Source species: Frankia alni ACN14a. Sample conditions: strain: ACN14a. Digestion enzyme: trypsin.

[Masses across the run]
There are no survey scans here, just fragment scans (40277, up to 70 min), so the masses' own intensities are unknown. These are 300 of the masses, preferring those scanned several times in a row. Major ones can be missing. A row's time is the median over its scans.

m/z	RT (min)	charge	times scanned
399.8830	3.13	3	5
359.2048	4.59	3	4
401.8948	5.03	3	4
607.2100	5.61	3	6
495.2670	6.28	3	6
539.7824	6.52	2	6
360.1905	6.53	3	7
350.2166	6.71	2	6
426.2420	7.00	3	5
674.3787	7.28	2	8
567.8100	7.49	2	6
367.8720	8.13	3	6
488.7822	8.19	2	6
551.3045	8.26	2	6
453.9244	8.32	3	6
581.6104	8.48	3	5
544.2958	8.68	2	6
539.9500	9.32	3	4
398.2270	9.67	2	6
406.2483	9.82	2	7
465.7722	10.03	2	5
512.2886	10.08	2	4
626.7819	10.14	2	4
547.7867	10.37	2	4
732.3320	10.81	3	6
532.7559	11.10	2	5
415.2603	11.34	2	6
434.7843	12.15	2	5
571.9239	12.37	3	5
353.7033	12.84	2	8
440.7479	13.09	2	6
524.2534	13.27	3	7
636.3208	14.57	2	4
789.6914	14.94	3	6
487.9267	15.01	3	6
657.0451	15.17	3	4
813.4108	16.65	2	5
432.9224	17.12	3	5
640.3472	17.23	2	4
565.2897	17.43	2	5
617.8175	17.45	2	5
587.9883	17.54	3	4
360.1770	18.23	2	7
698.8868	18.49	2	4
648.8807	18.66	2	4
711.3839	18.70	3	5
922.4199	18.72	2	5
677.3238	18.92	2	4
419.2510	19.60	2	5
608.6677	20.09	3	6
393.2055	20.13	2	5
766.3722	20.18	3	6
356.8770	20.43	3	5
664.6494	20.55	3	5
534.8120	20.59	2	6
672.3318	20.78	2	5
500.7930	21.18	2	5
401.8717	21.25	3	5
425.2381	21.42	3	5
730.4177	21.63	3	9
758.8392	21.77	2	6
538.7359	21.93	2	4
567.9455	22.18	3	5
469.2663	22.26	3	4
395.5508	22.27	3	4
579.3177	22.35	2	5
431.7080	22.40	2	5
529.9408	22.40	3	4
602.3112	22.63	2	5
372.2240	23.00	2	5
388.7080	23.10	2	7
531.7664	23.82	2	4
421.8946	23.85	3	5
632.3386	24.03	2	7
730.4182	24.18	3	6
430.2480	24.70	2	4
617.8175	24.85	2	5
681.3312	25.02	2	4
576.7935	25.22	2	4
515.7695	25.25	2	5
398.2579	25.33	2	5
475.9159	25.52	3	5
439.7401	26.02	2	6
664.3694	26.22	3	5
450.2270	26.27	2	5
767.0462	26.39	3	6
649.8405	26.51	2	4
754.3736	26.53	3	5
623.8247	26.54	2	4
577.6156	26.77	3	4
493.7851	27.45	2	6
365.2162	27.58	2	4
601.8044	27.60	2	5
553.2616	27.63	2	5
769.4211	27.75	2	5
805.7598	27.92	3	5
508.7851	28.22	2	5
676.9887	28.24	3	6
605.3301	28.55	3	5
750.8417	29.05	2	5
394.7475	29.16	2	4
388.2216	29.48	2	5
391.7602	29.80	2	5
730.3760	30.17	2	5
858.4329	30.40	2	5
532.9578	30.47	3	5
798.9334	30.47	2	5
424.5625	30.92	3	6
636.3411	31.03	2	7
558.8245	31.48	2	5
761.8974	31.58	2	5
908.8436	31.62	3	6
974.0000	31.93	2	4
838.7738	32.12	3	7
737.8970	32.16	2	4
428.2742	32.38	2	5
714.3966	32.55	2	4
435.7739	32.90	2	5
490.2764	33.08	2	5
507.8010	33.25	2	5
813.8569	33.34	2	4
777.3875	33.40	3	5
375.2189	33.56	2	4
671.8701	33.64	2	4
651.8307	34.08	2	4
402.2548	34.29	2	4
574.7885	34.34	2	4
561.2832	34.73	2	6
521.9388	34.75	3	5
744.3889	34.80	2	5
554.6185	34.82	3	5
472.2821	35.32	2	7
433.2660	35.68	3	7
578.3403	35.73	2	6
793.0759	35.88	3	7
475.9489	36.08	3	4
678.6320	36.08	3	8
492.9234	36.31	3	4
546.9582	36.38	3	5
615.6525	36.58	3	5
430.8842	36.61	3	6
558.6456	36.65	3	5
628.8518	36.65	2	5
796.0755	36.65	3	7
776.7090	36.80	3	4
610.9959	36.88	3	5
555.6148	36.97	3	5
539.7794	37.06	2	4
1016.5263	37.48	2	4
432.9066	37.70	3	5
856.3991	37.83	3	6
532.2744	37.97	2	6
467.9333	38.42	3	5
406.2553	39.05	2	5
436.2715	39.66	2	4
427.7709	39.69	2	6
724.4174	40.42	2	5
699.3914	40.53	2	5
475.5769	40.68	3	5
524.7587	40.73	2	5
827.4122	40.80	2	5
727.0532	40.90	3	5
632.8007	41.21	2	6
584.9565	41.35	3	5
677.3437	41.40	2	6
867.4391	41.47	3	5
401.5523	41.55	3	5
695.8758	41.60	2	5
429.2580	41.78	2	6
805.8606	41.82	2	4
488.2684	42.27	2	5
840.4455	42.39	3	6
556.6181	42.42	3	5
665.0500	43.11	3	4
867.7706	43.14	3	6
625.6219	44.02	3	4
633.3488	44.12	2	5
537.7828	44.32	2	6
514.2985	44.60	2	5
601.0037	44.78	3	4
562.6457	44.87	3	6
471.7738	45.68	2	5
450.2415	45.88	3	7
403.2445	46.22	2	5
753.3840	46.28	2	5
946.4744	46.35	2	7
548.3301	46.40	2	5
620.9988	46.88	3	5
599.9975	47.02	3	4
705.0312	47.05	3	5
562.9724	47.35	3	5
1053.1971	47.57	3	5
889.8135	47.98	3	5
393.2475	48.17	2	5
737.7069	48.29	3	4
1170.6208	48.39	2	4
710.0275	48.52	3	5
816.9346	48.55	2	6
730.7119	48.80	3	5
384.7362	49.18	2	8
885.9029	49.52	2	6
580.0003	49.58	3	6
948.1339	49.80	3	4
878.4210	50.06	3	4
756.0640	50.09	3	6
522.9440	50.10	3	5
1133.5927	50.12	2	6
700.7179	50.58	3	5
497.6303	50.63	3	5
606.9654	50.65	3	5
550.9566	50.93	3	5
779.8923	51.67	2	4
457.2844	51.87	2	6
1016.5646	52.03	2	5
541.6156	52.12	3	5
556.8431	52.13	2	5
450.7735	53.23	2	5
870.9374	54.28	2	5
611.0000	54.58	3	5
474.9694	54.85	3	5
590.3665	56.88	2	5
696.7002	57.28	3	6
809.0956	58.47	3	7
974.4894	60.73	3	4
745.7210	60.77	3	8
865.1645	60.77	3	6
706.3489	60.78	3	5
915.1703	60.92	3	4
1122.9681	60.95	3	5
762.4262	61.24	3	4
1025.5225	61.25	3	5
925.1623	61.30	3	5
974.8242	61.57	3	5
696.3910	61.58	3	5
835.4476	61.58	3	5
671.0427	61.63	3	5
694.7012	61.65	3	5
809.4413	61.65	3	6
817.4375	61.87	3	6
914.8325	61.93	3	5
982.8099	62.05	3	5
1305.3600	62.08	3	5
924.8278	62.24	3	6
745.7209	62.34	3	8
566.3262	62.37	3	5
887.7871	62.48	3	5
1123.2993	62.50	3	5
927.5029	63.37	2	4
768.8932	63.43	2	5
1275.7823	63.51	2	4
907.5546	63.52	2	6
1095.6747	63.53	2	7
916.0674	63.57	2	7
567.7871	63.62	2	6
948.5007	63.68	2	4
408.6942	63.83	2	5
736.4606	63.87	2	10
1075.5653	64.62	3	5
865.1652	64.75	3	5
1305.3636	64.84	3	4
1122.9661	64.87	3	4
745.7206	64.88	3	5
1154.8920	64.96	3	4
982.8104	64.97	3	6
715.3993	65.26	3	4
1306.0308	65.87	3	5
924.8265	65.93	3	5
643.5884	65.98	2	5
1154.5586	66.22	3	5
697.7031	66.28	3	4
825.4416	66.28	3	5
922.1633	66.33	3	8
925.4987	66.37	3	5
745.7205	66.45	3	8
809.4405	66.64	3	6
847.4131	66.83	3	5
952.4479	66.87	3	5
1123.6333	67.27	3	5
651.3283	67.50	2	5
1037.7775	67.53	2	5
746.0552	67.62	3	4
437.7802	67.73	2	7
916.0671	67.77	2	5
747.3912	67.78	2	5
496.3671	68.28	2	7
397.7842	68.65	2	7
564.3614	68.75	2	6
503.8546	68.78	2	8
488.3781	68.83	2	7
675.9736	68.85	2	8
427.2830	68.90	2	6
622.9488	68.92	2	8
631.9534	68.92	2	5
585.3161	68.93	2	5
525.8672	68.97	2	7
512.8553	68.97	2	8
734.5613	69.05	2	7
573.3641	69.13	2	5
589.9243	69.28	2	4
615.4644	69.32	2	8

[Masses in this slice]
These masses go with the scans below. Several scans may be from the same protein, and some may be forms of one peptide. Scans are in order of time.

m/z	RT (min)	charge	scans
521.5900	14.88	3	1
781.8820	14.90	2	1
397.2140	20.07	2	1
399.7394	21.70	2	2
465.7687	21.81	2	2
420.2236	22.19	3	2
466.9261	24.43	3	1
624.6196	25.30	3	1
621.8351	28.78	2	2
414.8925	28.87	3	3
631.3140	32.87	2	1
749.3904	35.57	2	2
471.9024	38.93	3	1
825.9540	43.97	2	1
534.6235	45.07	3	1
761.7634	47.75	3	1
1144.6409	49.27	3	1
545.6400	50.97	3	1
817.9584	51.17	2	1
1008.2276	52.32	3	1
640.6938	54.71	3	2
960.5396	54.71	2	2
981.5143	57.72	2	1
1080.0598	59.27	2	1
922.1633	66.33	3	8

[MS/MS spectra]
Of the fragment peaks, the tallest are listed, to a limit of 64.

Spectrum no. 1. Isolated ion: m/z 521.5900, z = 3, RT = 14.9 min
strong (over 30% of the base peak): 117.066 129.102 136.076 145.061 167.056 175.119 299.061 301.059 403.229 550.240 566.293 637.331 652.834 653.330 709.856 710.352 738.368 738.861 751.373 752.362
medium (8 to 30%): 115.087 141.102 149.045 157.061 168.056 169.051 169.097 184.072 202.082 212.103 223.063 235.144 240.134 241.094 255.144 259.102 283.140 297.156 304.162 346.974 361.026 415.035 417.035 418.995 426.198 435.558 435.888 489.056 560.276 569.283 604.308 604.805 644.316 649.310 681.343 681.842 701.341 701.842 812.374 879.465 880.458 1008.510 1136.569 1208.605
Candidate: SGGGPAQEKNAYVER
Estimated probability: 0.99
Protein: Small ribosomal subunit protein uS5 (rpsE, Q0RRQ4)
Fragment ions: a2 117.066 | immonium Y 136.076 | int(PA-28) 141.102 | b2 145.061 | int(PA) 169.097 | y1 175.119 | b3-18 184.072 | b3 202.082 | int(GGP) 212.103 | b4-18 241.094 | b4 259.102 | int(GGPA) 283.140 | int(PAQ) 297.156 | y2 304.162 | y3 403.229 | int(PAQE) 426.198 | y9-17^2 560.276 | y4 566.293 | y10^2 604.308 | y10^2 M+1 604.805 | y5 637.331 | y11-17^2 644.316 | y11^2 652.834 | y11^2 M+1 653.330 | y12^2 681.343 | y12^2 M+1 681.842 | y13-17^2 701.341 | y13-17^2 M+1 701.842 | y13^2 709.856 | y13^2 M+1 710.352 | y14^2 738.368 | y6 751.373 | y7 879.465 | y8 1008.510 | y9 1136.569

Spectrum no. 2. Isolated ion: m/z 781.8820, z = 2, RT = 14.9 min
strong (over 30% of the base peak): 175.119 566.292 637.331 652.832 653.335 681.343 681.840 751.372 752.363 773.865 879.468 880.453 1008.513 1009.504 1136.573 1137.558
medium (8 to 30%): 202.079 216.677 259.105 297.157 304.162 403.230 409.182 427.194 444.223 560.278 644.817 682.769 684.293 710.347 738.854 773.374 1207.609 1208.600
Same neutral mass as scan 1, in a different charge state and at about the same time. Recurring here: that scan's y4, y5, y6, y7, y8, y9, y11^2 and y12^2.
Candidate: SGGGPAQEKNAYVER
Estimated probability: 0.99
Protein: Small ribosomal subunit protein uS5 (rpsE, Q0RRQ4)
Fragment ions: y1 175.119 | b3 202.079 | b4 259.105 | int(PAQ) 297.157 | y2 304.162 | y3 403.230 | b6-18 409.182 | b6 427.194 | y9-17^2 560.278 | y4 566.292 | y5 637.331 | y11^2 652.832 | y12^2 681.343 | y12^2 M+1 681.840 | b8 684.293 | y6 751.372 | parent-17^2 773.374 | y7 879.468 | y8 1008.513 | y9 1136.573 | y10 1207.609

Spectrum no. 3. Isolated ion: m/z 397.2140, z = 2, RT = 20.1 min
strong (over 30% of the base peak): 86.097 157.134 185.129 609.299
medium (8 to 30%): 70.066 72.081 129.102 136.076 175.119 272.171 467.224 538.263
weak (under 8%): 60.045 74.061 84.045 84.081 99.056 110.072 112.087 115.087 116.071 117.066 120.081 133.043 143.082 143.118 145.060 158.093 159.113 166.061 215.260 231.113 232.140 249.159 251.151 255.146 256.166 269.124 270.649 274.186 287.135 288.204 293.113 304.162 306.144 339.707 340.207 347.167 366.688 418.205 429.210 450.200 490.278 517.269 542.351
Candidate: ALAAYER
Estimated probability: 0.99
Protein: Acetyltransferase (FRAAL5990, Q0RD58)
Fragment ions: immonium E-18 84.045 | immonium L/I 86.097 | immonium R-17 112.087 | int(AA-28) 115.087 | immonium Y 136.076 | int(AA) 143.082 | a2 157.134 | y1-17 158.093 | y1 175.119 | b2 185.129 | b3 256.166 | y2-17 287.135 | int(YE) 293.113 | y2 304.162 | int(AAY) 306.144 | y3-17 450.200 | y3 467.224 | y4 538.263 | y5 609.299

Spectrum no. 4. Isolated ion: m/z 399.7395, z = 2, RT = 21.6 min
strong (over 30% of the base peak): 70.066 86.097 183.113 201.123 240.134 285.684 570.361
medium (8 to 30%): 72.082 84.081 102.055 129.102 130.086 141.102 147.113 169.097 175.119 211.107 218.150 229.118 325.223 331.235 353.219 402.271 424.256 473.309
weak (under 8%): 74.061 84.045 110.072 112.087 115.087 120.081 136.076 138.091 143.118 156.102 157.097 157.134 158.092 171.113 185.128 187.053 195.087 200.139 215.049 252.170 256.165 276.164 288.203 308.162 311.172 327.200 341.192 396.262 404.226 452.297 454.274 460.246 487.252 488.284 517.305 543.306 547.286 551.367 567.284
Candidate: EVPAAIAK
Estimated probability: 0.99
Protein: Small ribosomal subunit protein uS5 (rpsE, Q0RRQ4)
Fragment ions: immonium P 70.066 | immonium V 72.082 | immonium E-18 84.045 | immonium K-17 84.081 | immonium L/I 86.097 | a1 102.055 | y1-18 129.102 | y1-17 130.086 | int(PA-28) 141.102 | y1 147.113 | int(AI-28) 157.134 | int(PA) 169.097 | int(AI) 185.128 | y2-18 200.139 | a2 201.123 | b2-18 211.107 | y2 218.150 | b2 229.118 | int(PAA) 240.134 | int(AAI) 256.165 | y6^2 285.684 | b3-18 308.162 | int(AAIA) 327.200 | y3 331.235 | int(PAAI) 353.219 | y4 402.271 | int(PAAIA) 424.256 | y5 473.309 | y6 570.361

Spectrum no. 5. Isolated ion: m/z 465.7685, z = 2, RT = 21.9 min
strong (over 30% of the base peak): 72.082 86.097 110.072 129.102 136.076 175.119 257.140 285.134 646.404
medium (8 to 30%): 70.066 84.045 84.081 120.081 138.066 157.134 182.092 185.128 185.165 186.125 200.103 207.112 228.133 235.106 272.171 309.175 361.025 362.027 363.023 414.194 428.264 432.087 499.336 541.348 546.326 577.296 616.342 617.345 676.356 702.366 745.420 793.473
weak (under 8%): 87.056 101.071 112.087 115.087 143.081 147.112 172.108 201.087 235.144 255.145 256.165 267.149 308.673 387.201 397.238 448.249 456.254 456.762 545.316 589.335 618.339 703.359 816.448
Candidate: HFFKVPR
Estimated probability: 0.99
Protein: Small ribosomal subunit protein uS5 (rpsE, Q0RRQ4)
Fragment ions: immonium P 70.066 | immonium V 72.082 | immonium K-17 84.081 | immonium H 110.072 | immonium R-17 112.087 | immonium F 120.081 | y1 175.119 | y2-17 255.145 | a2 257.140 | y2 272.171 | b2 285.134 | y6^2 397.238 | b3-18 414.194 | parent-18^2 456.762 | y4 499.336 | y5 646.404 | y6 793.473

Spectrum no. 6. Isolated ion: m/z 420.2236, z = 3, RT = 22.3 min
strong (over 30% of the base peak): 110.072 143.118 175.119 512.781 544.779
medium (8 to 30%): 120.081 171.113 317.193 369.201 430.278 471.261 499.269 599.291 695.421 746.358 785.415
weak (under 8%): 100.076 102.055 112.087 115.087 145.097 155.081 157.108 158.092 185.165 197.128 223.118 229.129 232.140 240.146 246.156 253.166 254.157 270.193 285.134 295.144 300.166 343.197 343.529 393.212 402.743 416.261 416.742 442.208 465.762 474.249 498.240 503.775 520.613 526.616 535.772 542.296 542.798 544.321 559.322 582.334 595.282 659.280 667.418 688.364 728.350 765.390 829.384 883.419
Candidate: GLM(ox)RPEEIAAR
Estimated probability: 0.99
Protein: Small ribosomal subunit protein uS5 (rpsE, Q0RRQ4)
Fragment ions: immonium E 102.055 | immonium R-17 112.087 | a2 143.118 | y1-18 157.108 | y1-17 158.092 | b2 171.113 | y1 175.119 | y2-17 229.129 | y2 246.156 | y3-17 300.166 | y3 317.193 | y7^2 393.212 | y4 430.278 | y8^2 471.261 | b4 474.249 | y9-64^2 512.781 | y9-18^2 535.772 | y5-17 542.296 | y9^2 544.779 | y5 559.322 | y6 688.364 | b7-64 765.390 | y7 785.415 | b7 829.384

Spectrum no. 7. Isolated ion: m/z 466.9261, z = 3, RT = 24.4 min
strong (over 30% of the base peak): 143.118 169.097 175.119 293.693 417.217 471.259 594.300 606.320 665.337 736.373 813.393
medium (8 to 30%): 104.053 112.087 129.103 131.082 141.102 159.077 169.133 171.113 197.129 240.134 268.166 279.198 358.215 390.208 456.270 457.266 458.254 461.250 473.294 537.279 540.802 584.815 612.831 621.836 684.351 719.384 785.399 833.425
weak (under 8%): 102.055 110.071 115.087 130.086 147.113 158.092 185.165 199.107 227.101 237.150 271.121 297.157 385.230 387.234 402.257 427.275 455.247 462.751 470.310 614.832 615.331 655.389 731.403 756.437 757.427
Compared with scan 6, this peptide measures about 140.11 Da heavier. Shared peaks include that scan's b2 and y1. Moved by the same mass, divided by the ion's charge: that scan's y9^2 to 614.832 (y10^2 here).
Candidate: GLMRPEEIAARR
Estimated probability: 0.99
Protein: Small ribosomal subunit protein uS5 (rpsE, Q0RRQ4)
Fragment ions: immonium E 102.055 | immonium M 104.053 | immonium R-17 112.087 | a2 143.118 | y1-17 158.092 | b2 171.113 | y1 175.119 | y4^2 237.150 | y5^2 293.693 | y6^2 358.215 | y3-17 385.230 | y3 402.257 | y4-17 456.270 | b4 458.254 | parent-17^3 461.250 | y8-17^2 462.751 | y8^2 471.259 | y4 473.294 | y9-17^2 540.802 | y10-17^2 606.320 | b11^2 612.831 | y10^2 614.832 | y10^2 M+1 615.331 | b6 684.351 | a7 785.399 | b7 813.393

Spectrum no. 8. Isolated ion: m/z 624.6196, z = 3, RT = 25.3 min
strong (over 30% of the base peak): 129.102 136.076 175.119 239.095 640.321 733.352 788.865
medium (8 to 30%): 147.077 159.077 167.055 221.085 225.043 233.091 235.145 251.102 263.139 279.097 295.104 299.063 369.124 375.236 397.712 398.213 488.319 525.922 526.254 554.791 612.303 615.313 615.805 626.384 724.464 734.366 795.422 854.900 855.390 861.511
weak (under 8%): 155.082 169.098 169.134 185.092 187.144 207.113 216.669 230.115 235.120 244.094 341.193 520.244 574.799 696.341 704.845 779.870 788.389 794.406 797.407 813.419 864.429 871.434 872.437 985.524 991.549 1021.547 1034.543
Candidate: YDQGEGNSC(cam)HVHLSLR
Estimated probability: 0.99
Protein: Glutamine synthetase (FRAAL6426, Q0RBY1)
Fragment ions: immonium Y 136.076 | y1 175.119 | int(DQ) 244.094 | a2 251.102 | b2 279.097 | y3 375.236 | y4 488.319 | y9^2 554.791 | y11^2 640.321 | y12-17^2 696.341 | y12^2 704.845 | y13^2 733.352 | y14-18^2 788.389 | y14-17^2 788.865 | y15^2 854.900 | y7 861.511 | y8 1021.547

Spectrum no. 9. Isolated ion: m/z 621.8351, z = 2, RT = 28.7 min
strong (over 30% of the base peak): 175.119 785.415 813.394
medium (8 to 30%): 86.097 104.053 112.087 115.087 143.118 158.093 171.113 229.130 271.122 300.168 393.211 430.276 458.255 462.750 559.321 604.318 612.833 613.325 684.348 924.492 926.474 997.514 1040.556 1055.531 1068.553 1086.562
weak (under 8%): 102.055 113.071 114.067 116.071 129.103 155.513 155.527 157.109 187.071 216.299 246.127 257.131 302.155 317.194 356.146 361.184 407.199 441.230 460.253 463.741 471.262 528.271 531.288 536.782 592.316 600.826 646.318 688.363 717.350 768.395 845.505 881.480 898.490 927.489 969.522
Relative to scan 6, this peptide measures about 15.99 Da lighter. Recurring here: that scan's y1, y3, y4, y5, y6, y7, y7^2 and y8^2. Shifted by that mass, divided by the ion's charge: that scan's b4 to 458.255, b7 to 813.394, y9^2 to 536.782.
Candidate: GLMRPEEIAAR
Estimated probability: 0.99
Protein: Small ribosomal subunit protein uS5 (rpsE, Q0RRQ4)
Fragment ions: immonium L/I 86.097 | immonium E 102.055 | immonium M 104.053 | immonium R-17 112.087 | a2 143.118 | y1-18 157.109 | y1-17 158.093 | b2 171.113 | y1 175.119 | y2-17 229.130 | y3-17 300.168 | b3 302.155 | y3 317.194 | int(PEE) 356.146 | y7^2 393.211 | b7^2 407.199 | y4 430.276 | b4-17 441.230 | b4 458.255 | y8-17^2 462.750 | b8^2 463.741 | y8^2 471.262 | y9-17^2 528.271 | y9^2 536.782 | y5 559.321 | parent-18^2 612.833 | parent-17^2 613.325 | b6 684.348 | y6 688.363 | y7-17 768.395 | y7 785.415 | b7 813.394 | y8-17 924.492 | b8 926.474 | a9 969.522 | b9 997.514 | a10 1040.556 | y9-17 1055.531 | b10 1068.553

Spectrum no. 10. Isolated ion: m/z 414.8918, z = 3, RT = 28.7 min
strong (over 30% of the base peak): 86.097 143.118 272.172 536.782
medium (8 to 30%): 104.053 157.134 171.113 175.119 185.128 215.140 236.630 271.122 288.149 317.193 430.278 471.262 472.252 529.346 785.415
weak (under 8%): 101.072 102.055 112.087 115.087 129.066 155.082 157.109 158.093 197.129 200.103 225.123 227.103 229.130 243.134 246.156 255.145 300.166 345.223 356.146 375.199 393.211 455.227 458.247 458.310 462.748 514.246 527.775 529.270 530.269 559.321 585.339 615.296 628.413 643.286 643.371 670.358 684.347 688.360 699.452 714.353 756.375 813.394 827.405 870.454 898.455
Same neutral mass as scan 9, in a different charge state and at about the same time. The peaks in common include that scan's y3, y4, y5, y6, y7, y7^2, y8^2 and y9^2.
Candidate: GLMRPEEIAAR
Estimated probability: 0.99
Protein: Small ribosomal subunit protein uS5 (rpsE, Q0RRQ4)
Fragment ions: immonium L/I 86.097 | immonium E 102.055 | immonium M 104.053 | immonium R-17 112.087 | a2 143.118 | y1-18 157.109 | int(IA-28) 157.134 | y1-17 158.093 | b2 171.113 | y1 175.119 | int(IA) 185.128 | int(EI-28) 215.140 | int(EI-18) 225.123 | int(PE) 227.103 | y2-17 229.130 | int(EI) 243.134 | y2 246.156 | int(MR) 288.149 | y3-17 300.166 | y3 317.193 | int(PEE) 356.146 | y7^2 393.211 | y4 430.278 | b8-17^2 455.227 | y8-17^2 462.748 | y8^2 471.262 | int(MRPE) 514.246 | y9-18^2 527.775 | y9^2 536.782 | y5 559.321 | y6-18 670.358 | b6 684.347 | y6 688.360 | y7 785.415 | b7 813.394

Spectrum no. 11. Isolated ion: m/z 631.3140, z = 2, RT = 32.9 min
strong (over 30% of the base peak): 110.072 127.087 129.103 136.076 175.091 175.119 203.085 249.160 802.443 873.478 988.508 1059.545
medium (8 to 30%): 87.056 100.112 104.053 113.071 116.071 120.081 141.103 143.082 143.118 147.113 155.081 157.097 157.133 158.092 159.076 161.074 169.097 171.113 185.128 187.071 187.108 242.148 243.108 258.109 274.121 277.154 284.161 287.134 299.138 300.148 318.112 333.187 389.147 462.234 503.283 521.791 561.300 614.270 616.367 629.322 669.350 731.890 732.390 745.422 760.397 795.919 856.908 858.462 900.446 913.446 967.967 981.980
Candidate: AMADAGIAVESAR
Estimated probability: 0.99
Protein: Glutamine synthetase (FRAAL6426, Q0RBY1)
Fragment ions: immonium M 104.053 | int(GI-28) 143.118 | int(IA-28) 157.133 | y1-17 158.092 | int(SA) 159.076 | int(GI) 171.113 | a2 175.091 | y1 175.119 | int(IA) 185.128 | int(AD) 187.071 | b2 203.085 | int(AGI) 242.148 | int(ADA) 258.109 | b3 274.121 | int(MAD) 318.112 | y3 333.187 | b4 389.147 | y4 462.234 | y5 561.300 | y7 745.422 | y8 802.443 | y9 873.478 | y10 988.508 | y11 1059.545

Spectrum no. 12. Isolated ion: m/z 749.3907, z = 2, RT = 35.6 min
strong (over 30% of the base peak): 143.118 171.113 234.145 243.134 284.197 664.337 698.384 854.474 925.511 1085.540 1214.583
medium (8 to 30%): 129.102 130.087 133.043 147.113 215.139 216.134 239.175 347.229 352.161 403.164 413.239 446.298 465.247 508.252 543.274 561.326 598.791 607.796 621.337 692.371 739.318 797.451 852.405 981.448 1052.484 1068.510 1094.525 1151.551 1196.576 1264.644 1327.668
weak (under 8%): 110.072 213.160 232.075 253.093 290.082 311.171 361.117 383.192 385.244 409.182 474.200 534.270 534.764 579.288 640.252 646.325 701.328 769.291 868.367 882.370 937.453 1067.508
Candidate: AVLEC(cam)AGVHDVLSK
Estimated probability: 0.99
Protein: Small ribosomal subunit protein uS5 (rpsE, Q0RRQ4)
Fragment ions: immonium H 110.072 | y1-18 129.102 | y1-17 130.087 | immonium C(cam) 133.043 | a2 143.118 | y1 147.113 | b2 171.113 | int(VL) 213.160 | int(LE-28) 215.139 | y2-18 216.134 | int(C(cam)A) 232.075 | y2 234.145 | int(LE) 243.134 | int(HD) 253.093 | b3 284.197 | int(EC(cam)) 290.082 | y3 347.229 | int(VHD) 352.161 | int(EC(cam)A) 361.117 | a4 385.244 | int(LEC(cam)) 403.164 | int(GVHD) 409.182 | b4 413.239 | y4 446.298 | int(HDVL) 465.247 | int(LEC(cam)A) 474.200 | y10-18^2 534.270 | y10-17^2 534.764 | y10^2 543.274 | y5 561.326 | y11-18^2 598.791 | y11^2 607.796 | y12^2 664.337 | y6 698.384 | b7 701.328 | y7 797.451 | y8 854.474 | y9 925.511 | b9 937.453 | b10 1052.484 | y10-17 1068.510 | y10 1085.540 | b11 1151.551 | y11-18 1196.576 | y11 1214.583 | b12 1264.644 | y12 1327.668

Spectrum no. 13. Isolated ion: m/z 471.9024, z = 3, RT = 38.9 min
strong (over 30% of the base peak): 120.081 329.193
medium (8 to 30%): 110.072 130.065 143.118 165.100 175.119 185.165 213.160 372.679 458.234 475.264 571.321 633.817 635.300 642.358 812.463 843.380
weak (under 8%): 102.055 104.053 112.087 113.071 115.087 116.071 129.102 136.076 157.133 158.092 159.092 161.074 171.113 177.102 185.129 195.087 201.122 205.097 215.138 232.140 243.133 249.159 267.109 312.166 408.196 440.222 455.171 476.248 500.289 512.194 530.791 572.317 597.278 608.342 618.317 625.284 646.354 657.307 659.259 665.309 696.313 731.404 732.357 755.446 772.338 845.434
Candidate: FGMEHGLALEPGR
Estimated probability: 0.99
Protein: Glutamine synthetase (FRAAL6426, Q0RBY1)
Fragment ions: immonium E 102.055 | immonium M 104.053 | immonium H 110.072 | immonium R-17 112.087 | immonium F 120.081 | int(GL-28) 143.118 | int(LA-28) 157.133 | y1-17 158.092 | y3^2 165.100 | int(GL) 171.113 | y1 175.119 | a2 177.102 | int(LA) 185.129 | int(HG) 195.087 | b2 205.097 | int(LE-28) 215.138 | y2 232.140 | int(LE) 243.133 | int(EH) 267.109 | y3-17 312.166 | y3 329.193 | y4-18 440.222 | int(GMEH) 455.171 | y4 458.234 | y9^2 475.264 | y5 571.321 | y12^2 633.817 | y6 642.358 | b6 659.259 | y7 755.446 | b7 772.338 | y8 812.463 | b8 843.380

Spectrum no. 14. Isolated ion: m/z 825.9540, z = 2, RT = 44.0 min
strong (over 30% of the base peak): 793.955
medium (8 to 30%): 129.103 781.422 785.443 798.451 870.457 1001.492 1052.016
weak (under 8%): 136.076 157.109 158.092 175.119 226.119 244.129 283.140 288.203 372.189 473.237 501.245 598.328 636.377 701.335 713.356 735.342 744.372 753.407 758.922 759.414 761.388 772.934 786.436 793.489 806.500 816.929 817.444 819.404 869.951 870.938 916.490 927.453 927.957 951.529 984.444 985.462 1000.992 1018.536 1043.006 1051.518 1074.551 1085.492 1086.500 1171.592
Candidate: RGLPLEDVAPPAM(ox)LR
Estimated probability: 0.90
Protein: Small ribosomal subunit protein uS5 (rpsE, Q0RRQ4)
Fragment ions: y1-18 157.109 | y1-17 158.092 | y1 175.119 | y2 288.203 | b7 781.422 | parent-64^2 793.955 | parent-17^2 817.444 | b9 951.529

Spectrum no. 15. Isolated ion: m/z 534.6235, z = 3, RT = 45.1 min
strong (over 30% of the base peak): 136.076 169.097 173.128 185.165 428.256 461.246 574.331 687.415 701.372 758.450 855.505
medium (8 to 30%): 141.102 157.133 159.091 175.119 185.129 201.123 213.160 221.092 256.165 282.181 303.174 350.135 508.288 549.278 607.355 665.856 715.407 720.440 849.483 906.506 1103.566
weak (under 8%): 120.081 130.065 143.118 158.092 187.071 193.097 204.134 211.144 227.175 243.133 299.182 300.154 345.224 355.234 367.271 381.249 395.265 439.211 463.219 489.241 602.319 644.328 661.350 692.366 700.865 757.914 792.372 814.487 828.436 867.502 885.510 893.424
Candidate: SLAARPLTGWSTWR
Estimated probability: 0.99
Protein: Acetyltransferase (FRAAL5990, Q0RD58)
Fragment ions: y1-17 158.092 | immonium W 159.091 | a2 173.128 | y1 175.119 | b2 201.123 | int(LAA) 256.165 | int(AAR) 299.182 | y4 549.278 | y11^2 665.856 | y12-18^2 692.366 | y12^2 701.372 | y13^2 757.914 | y6 792.372 | b9 867.502 | y7 893.424 | y9 1103.566
Likely interfering peptide: YGELVYGLR, charge 2, m/z 535.29; its peaks: b2 221.092 | y3 345.224 | b3 350.135 | b4 463.219 | y4 508.288 | y5 607.355 | y6 720.440 | y7 849.483 | y8 906.506

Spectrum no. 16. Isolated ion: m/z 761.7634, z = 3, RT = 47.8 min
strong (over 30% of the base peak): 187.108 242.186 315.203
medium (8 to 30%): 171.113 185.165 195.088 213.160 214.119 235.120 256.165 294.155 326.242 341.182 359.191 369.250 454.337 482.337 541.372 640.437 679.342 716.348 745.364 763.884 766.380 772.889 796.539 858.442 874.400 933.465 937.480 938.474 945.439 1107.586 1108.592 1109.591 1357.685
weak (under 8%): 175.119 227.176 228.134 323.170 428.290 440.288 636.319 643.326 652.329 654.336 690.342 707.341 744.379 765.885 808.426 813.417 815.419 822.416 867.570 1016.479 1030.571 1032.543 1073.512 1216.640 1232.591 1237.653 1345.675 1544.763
Candidate: IGSTIPHPVQGEEAAGVVLLKPA
Estimated probability: 0.99
Protein: Small ribosomal subunit protein uS5 (rpsE, Q0RRQ4)
Fragment ions: b2 171.113 | y2 187.108 | int(AGV) 228.134 | int(GVV) 256.165 | y3 315.203 | int(VLL) 326.242 | b4-18 341.182 | b4 359.191 | int(GVVL) 369.250 | y4 428.290 | int(VLLK) 454.337 | y5 541.372 | y6 640.437 | b15^2 744.379 | b16-18^2 763.884 | b16^2 772.889 | y8 796.539 | b17-18^2 813.417 | b17^2 822.416 | y9 867.570 | b10 1030.571 | b12 1216.640 | b13 1345.675 | b16 1544.763

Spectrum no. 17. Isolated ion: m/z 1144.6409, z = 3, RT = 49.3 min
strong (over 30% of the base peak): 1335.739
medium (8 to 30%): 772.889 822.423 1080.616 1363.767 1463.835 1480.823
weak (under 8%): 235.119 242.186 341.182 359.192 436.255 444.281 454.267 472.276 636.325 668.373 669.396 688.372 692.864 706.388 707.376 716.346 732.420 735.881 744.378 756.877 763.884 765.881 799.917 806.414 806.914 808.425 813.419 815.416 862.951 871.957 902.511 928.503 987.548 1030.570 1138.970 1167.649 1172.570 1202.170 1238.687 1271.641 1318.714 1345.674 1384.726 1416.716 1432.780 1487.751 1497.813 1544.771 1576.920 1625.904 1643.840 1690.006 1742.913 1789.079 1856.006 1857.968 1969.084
Compared with scan 16, this peptide measures about 1148.63 Da heavier. Shared peaks include scan 16's b4, b10, b13, b15^2, b16, b16^2 and b17^2. Shifted by that mass: that scan's y2 to 1335.739 (y15 here), y3 to 1463.835 (y16 here), y4 to 1576.920 (y17 here), y5 to 1690.006 (y18 here), y6 to 1789.079 (y19 here).
Candidate: IGSTIPHPVQGEEAAGVVLLKPASPGTGVIAGGPVR
Estimated probability: 0.99
Protein: Small ribosomal subunit protein uS5 (rpsE, Q0RRQ4)
Fragment ions: int(PH) 235.119 | int(LK) 242.186 | b4-18 341.182 | b4 359.192 | a5 444.281 | b5-18 454.267 | b5 472.276 | y15^2 668.373 | b7-18 688.372 | b7 706.388 | y16^2 732.420 | b15^2 744.378 | b16-18^2 763.884 | b16^2 772.889 | b17-18^2 813.419 | b17^2 822.423 | b18-18^2 862.951 | b18^2 871.957 | b9 902.511 | b19^2 928.503 | b10 1030.570 | y12 1080.616 | parent-17^3 1138.970 | y13 1167.649 | y14 1238.687 | y15-17 1318.714 | y15 1335.739 | b13 1345.674 | y29^2 1363.767 | b14 1416.716 | y16 1463.835 | y31^2 1480.823 | b15 1487.751 | b16 1544.771 | y17 1576.920 | b17 1643.840 | y18 1690.006 | b18 1742.913 | y19 1789.079 | b19 1856.006 | b20 1969.084

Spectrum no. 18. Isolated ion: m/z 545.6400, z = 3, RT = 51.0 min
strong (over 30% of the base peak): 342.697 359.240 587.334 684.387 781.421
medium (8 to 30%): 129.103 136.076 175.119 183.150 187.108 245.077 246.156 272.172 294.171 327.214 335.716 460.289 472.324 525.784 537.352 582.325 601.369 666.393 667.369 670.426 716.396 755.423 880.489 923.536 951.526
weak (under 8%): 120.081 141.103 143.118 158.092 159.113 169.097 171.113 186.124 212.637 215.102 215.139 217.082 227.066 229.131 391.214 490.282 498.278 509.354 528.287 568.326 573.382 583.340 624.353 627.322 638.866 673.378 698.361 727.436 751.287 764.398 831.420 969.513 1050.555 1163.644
Against scan 14, the neutral mass is about 16.00 Da lighter. Shared peaks include that scan's b7, b9 and y1.
Candidate: RGLPLEDVAPPAMLR
Estimated probability: 0.98
Protein: Small ribosomal subunit protein uS5 (rpsE, Q0RRQ4)
Fragment ions: int(AP-28) 141.103 | int(GL-28) 143.118 | y1-17 158.092 | int(AP) 169.097 | int(GL) 171.113 | y1 175.119 | int(DV-28) 187.108 | b4^2 212.637 | int(DV) 215.102 | int(ED-28) 217.082 | int(ED-18) 227.066 | int(ED) 245.077 | y5^2 294.171 | b3 327.214 | y6^2 342.697 | b7^2 391.214 | y4 490.282 | a5 509.354 | b5 537.352 | y5 587.334 | b6 666.393 | y6 684.387 | y7 755.423 | b7-17 764.398 | b7 781.421 | b8 880.489 | a9 923.536 | b9 951.526 | y9 969.513

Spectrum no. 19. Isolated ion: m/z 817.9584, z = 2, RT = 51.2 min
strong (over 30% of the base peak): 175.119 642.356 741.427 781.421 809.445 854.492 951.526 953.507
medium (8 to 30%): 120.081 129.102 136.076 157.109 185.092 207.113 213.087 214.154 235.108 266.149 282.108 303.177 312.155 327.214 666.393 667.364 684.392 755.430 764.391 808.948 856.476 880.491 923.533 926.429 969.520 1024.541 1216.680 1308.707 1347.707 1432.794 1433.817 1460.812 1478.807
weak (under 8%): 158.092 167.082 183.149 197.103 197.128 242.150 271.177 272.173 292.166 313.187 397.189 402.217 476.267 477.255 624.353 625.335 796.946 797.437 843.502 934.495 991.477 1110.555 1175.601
The same neutral mass as scan 18, in a different charge state and at about the same time. Recurring here: scan 18's b6, b7, b8, b9, y1, y6, y7 and y9.
Candidate: RGLPLEDVAPPAMLR
Estimated probability: 0.99
Protein: Small ribosomal subunit protein uS5 (rpsE, Q0RRQ4)
Fragment ions: y1-18 157.109 | y1-17 158.092 | y1 175.119 | b2-17 197.103 | int(APP) 266.149 | y2-17 271.177 | b3 327.214 | int(PPAM) 397.189 | y3-17 402.217 | b9^2 476.267 | b6 666.393 | y6-17 667.364 | y6 684.392 | y7 755.430 | b7-17 764.391 | b7 781.421 | parent-18^2 808.948 | parent-17^2 809.445 | y8 854.492 | b8 880.491 | a9 923.533 | b9-17 934.495 | b9 951.526 | y9 969.520 | b12 1216.680 | y12 1308.707 | b13 1347.707 | y14 1478.807
Likely interfering peptide: SFYKLGDDIADTTAPDVPIEQR, charge 3, m/z 817.74; its peaks: b2 235.108 | y2 303.177 | y5 642.356 | y6 741.427 | b8 926.429 | y8 953.507 | y9 1024.541 | b10 1110.555

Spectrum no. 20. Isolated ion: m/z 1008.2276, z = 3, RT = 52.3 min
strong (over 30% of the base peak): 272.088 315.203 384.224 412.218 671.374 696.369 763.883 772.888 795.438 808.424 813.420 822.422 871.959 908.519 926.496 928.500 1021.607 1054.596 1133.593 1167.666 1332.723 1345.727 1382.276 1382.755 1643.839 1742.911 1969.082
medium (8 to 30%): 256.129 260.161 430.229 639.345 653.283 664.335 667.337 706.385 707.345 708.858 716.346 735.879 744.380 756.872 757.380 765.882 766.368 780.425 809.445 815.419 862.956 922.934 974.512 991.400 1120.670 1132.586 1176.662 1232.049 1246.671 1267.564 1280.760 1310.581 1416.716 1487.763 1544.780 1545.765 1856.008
Against scan 17, the neutral mass is about 409.24 Da lighter. Recurring here: that scan's b16^2, b17, b17^2, b18, b18^2, b19, b19^2 and b20. Shifted by that mass: that scan's y12 to 671.374 (y8 here), y15 to 926.496 (y11 here), y16 to 1054.596 (y12 here), y17 to 1167.666 (y13 here), y18 to 1280.760 (y14 here).
Candidate: IGSTIPHPVQGEEAAGVVLLKPASPGTGVIAG
Estimated probability: 0.90
Protein: Small ribosomal subunit protein uS5 (rpsE, Q0RRQ4)
Fragment ions: int(PAS) 256.129 | y3 260.161 | int(KPAS) 384.224 | int(PGTGV) 412.218 | b13-18^2 664.335 | y8 671.374 | b7 706.385 | b14^2 708.858 | b15^2 744.380 | b16-18^2 763.883 | b16^2 772.888 | b17-18^2 813.420 | b17^2 822.422 | b18-18^2 862.956 | b18^2 871.959 | y11 926.496 | b19^2 928.500 | y12 1054.596 | y13 1167.666 | b24^2 1176.662 | y14 1280.760 | b28^2 1332.723 | b14 1416.716 | b15 1487.763 | b16 1544.780 | b17 1643.839 | b18 1742.911 | b19 1856.008 | b20 1969.082

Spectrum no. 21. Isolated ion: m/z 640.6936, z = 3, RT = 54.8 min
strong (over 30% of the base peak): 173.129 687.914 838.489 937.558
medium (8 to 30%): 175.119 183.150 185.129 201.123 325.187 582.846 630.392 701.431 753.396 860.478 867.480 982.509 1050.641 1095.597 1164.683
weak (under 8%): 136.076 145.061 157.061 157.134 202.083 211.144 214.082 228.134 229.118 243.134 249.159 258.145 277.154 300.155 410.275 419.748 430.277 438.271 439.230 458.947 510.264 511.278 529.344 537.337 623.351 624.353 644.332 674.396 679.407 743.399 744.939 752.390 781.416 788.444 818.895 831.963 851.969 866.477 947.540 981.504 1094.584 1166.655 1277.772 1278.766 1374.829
Candidate: SLGSSNPINIVHATVAALR
Estimated probability: 0.99
Protein: Small ribosomal subunit protein uS5 (rpsE, Q0RRQ4)
Fragment ions: int(GS) 145.061 | a2 173.129 | y1 175.119 | int(PI-28) 183.150 | b2 201.123 | int(SN) 202.083 | int(PI) 211.144 | int(IN) 228.134 | b3 258.145 | int(NPI) 325.187 | y8^2 419.748 | y4 430.277 | int(PINI) 438.271 | y5 529.344 | int(PINIV) 537.337 | y11^2 582.846 | y6 630.392 | int(PINIVH) 674.396 | y13-17^2 679.407 | y13^2 687.914 | y7 701.431 | y14^2 744.939 | b16^2 781.416 | y16^2 831.963 | y8 838.489 | y17-17^2 851.969 | y17^2 860.478 | y9 937.558 | y10 1050.641 | y11 1164.683 | y12 1277.772 | y12 M+1 1278.766 | y13 1374.829
Likely interfering peptide: LALDLEIATYR, charge 2, m/z 639.36; its peaks: b2 185.129 | y3 439.230 | y4 510.264 | y5 623.351 | y6 752.390

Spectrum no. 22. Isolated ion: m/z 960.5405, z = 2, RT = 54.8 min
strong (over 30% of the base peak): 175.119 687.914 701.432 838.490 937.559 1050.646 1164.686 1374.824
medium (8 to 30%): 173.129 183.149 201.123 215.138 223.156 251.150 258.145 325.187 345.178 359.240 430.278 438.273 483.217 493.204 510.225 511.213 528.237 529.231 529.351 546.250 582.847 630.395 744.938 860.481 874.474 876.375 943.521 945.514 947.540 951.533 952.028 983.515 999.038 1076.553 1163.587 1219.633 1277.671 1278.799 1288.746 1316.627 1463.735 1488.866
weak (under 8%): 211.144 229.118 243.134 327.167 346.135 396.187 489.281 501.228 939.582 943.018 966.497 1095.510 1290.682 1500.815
The same neutral mass as scan 21, at another charge and at about the same time. Shared peaks include scan 21's y9, y10, y11, y11^2, y13, y13^2, y14^2 and y17^2.
Candidate: SLGSSNPINIVHATVAALR
Estimated probability: 0.99
Protein: Small ribosomal subunit protein uS5 (rpsE, Q0RRQ4)
Fragment ions: a2 173.129 | y1 175.119 | int(PI-28) 183.149 | b2 201.123 | int(PI) 211.144 | b3 258.145 | int(NPI) 325.187 | b4-18 327.167 | b4 345.178 | int(GSSN) 346.135 | y3 359.240 | y4 430.278 | int(PINI) 438.273 | b6-18 528.237 | b6-17 529.231 | y5 529.351 | b6 546.250 | y11^2 582.847 | y6 630.395 | y13^2 687.914 | y7 701.432 | y14^2 744.938 | y8 838.490 | y17^2 860.481 | y9 937.559 | parent-18^2 951.533 | parent-17^2 952.028 | b10-17 966.497 | b10 983.515 | y10 1050.646 | y11 1164.686 | b13 1290.682 | y13 1374.824 | y14 1488.866

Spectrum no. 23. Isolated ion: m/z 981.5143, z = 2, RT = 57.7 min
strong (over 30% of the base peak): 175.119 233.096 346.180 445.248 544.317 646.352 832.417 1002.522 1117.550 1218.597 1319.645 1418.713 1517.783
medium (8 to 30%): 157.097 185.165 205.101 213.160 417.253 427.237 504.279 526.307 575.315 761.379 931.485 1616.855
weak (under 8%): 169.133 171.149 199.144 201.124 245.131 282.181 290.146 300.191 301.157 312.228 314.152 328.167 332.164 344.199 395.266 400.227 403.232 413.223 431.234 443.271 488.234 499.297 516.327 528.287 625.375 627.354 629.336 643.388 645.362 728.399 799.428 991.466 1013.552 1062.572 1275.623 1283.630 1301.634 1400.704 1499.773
Candidate: no peptide assigned

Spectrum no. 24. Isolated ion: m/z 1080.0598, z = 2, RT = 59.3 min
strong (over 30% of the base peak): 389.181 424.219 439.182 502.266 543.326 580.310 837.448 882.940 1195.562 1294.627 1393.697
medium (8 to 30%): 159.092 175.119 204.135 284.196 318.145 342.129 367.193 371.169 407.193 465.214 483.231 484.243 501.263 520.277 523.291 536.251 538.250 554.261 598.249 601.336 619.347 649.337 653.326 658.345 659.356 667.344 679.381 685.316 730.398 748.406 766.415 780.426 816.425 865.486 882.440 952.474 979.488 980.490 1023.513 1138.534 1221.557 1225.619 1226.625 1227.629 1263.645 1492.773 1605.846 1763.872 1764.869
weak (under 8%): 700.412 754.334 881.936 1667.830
Candidate: FSFTALVVVGDADGTVGVGYGK
Estimated probability: 0.99
Protein: Small ribosomal subunit protein uS5 (rpsE, Q0RRQ4)
Fragment ions: y2 204.135 | int(ALV) 284.196 | y4-17 407.193 | y4 424.219 | b4-18 465.214 | y5 523.291 | b5-18 536.251 | b5 554.261 | y6 580.310 | b6-18 649.337 | b6 667.344 | y7 679.381 | b7-18 748.406 | b7 766.415 | y8 780.426 | y9 837.448 | b8 865.486 | y10 952.474 | y11 1023.513 | y12 1138.534 | y13 1195.562 | y14 1294.627 | y15 1393.697 | y16 1492.773 | y17 1605.846

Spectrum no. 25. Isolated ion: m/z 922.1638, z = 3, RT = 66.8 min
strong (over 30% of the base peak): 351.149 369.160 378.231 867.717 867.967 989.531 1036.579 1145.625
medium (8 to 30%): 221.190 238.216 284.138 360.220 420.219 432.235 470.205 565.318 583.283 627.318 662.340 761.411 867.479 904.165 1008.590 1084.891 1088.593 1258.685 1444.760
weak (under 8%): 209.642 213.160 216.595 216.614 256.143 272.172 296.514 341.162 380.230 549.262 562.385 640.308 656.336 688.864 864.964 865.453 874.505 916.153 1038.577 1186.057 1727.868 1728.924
Candidate: not identified

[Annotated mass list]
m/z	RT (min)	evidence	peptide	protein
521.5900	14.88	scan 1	SGGGPAQEKNAYVER	rpsE
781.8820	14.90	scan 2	SGGGPAQEKNAYVER	rpsE
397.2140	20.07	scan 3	ALAAYER	Acetyltransferase (Q0RD58)
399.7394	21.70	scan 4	EVPAAIAK	rpsE
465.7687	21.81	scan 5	HFFKVPR	rpsE
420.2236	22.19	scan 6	GLM(ox)RPEEIAAR	rpsE
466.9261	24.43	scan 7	GLMRPEEIAARR	rpsE
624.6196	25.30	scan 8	YDQGEGNSC(cam)HVHLSLR	Glutamine synthetase (Q0RBY1)
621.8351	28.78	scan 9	GLMRPEEIAAR	rpsE
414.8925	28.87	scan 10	GLMRPEEIAAR	rpsE
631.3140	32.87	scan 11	AMADAGIAVESAR	Glutamine synthetase (Q0RBY1)
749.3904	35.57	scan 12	AVLEC(cam)AGVHDVLSK	rpsE
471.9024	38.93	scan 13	FGMEHGLALEPGR	Glutamine synthetase (Q0RBY1)
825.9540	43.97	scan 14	RGLPLEDVAPPAM(ox)LR	rpsE
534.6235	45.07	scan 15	SLAARPLTGWSTWR	Acetyltransferase (Q0RD58)
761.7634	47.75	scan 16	IGSTIPHPVQGEEAAGVVLLKPA	rpsE
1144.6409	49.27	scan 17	IGSTIPHPVQGEEAAGVVLLKPASPGTGVIAGGPVR	rpsE
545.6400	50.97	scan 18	RGLPLEDVAPPAMLR	rpsE
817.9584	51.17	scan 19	RGLPLEDVAPPAMLR	rpsE
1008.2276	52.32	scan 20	IGSTIPHPVQGEEAAGVVLLKPASPGTGVIAG	rpsE
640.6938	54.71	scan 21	SLGSSNPINIVHATVAALR	rpsE
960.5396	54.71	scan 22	SLGSSNPINIVHATVAALR	rpsE
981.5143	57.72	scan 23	unknown	-
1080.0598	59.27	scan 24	FSFTALVVVGDADGTVGVGYGK	rpsE
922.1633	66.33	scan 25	unknown	-

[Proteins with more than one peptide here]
- Scans 1, 2, 4, 5, 6, 7, 9, 10, 12, 14, 16, 17, 18, 19, 20, 21, 22 and 24: 12 peptides of Small ribosomal subunit protein uS5 (rpsE, Q0RRQ4). These scans cover residues 23-37, 54-75, 78-85 and 93-194 of its 202 residues.
- Scans 3 and 15: 2 peptides of Acetyltransferase (FRAAL5990, Q0RD58). These scans cover residues 16-22 and 184-197 of its 224 residues.
- Scans 8, 11 and 13: 3 peptides of Glutamine synthetase (FRAAL6426, Q0RBY1). These scans cover residues 202-214, 262-277 and 388-400 of its 469 residues.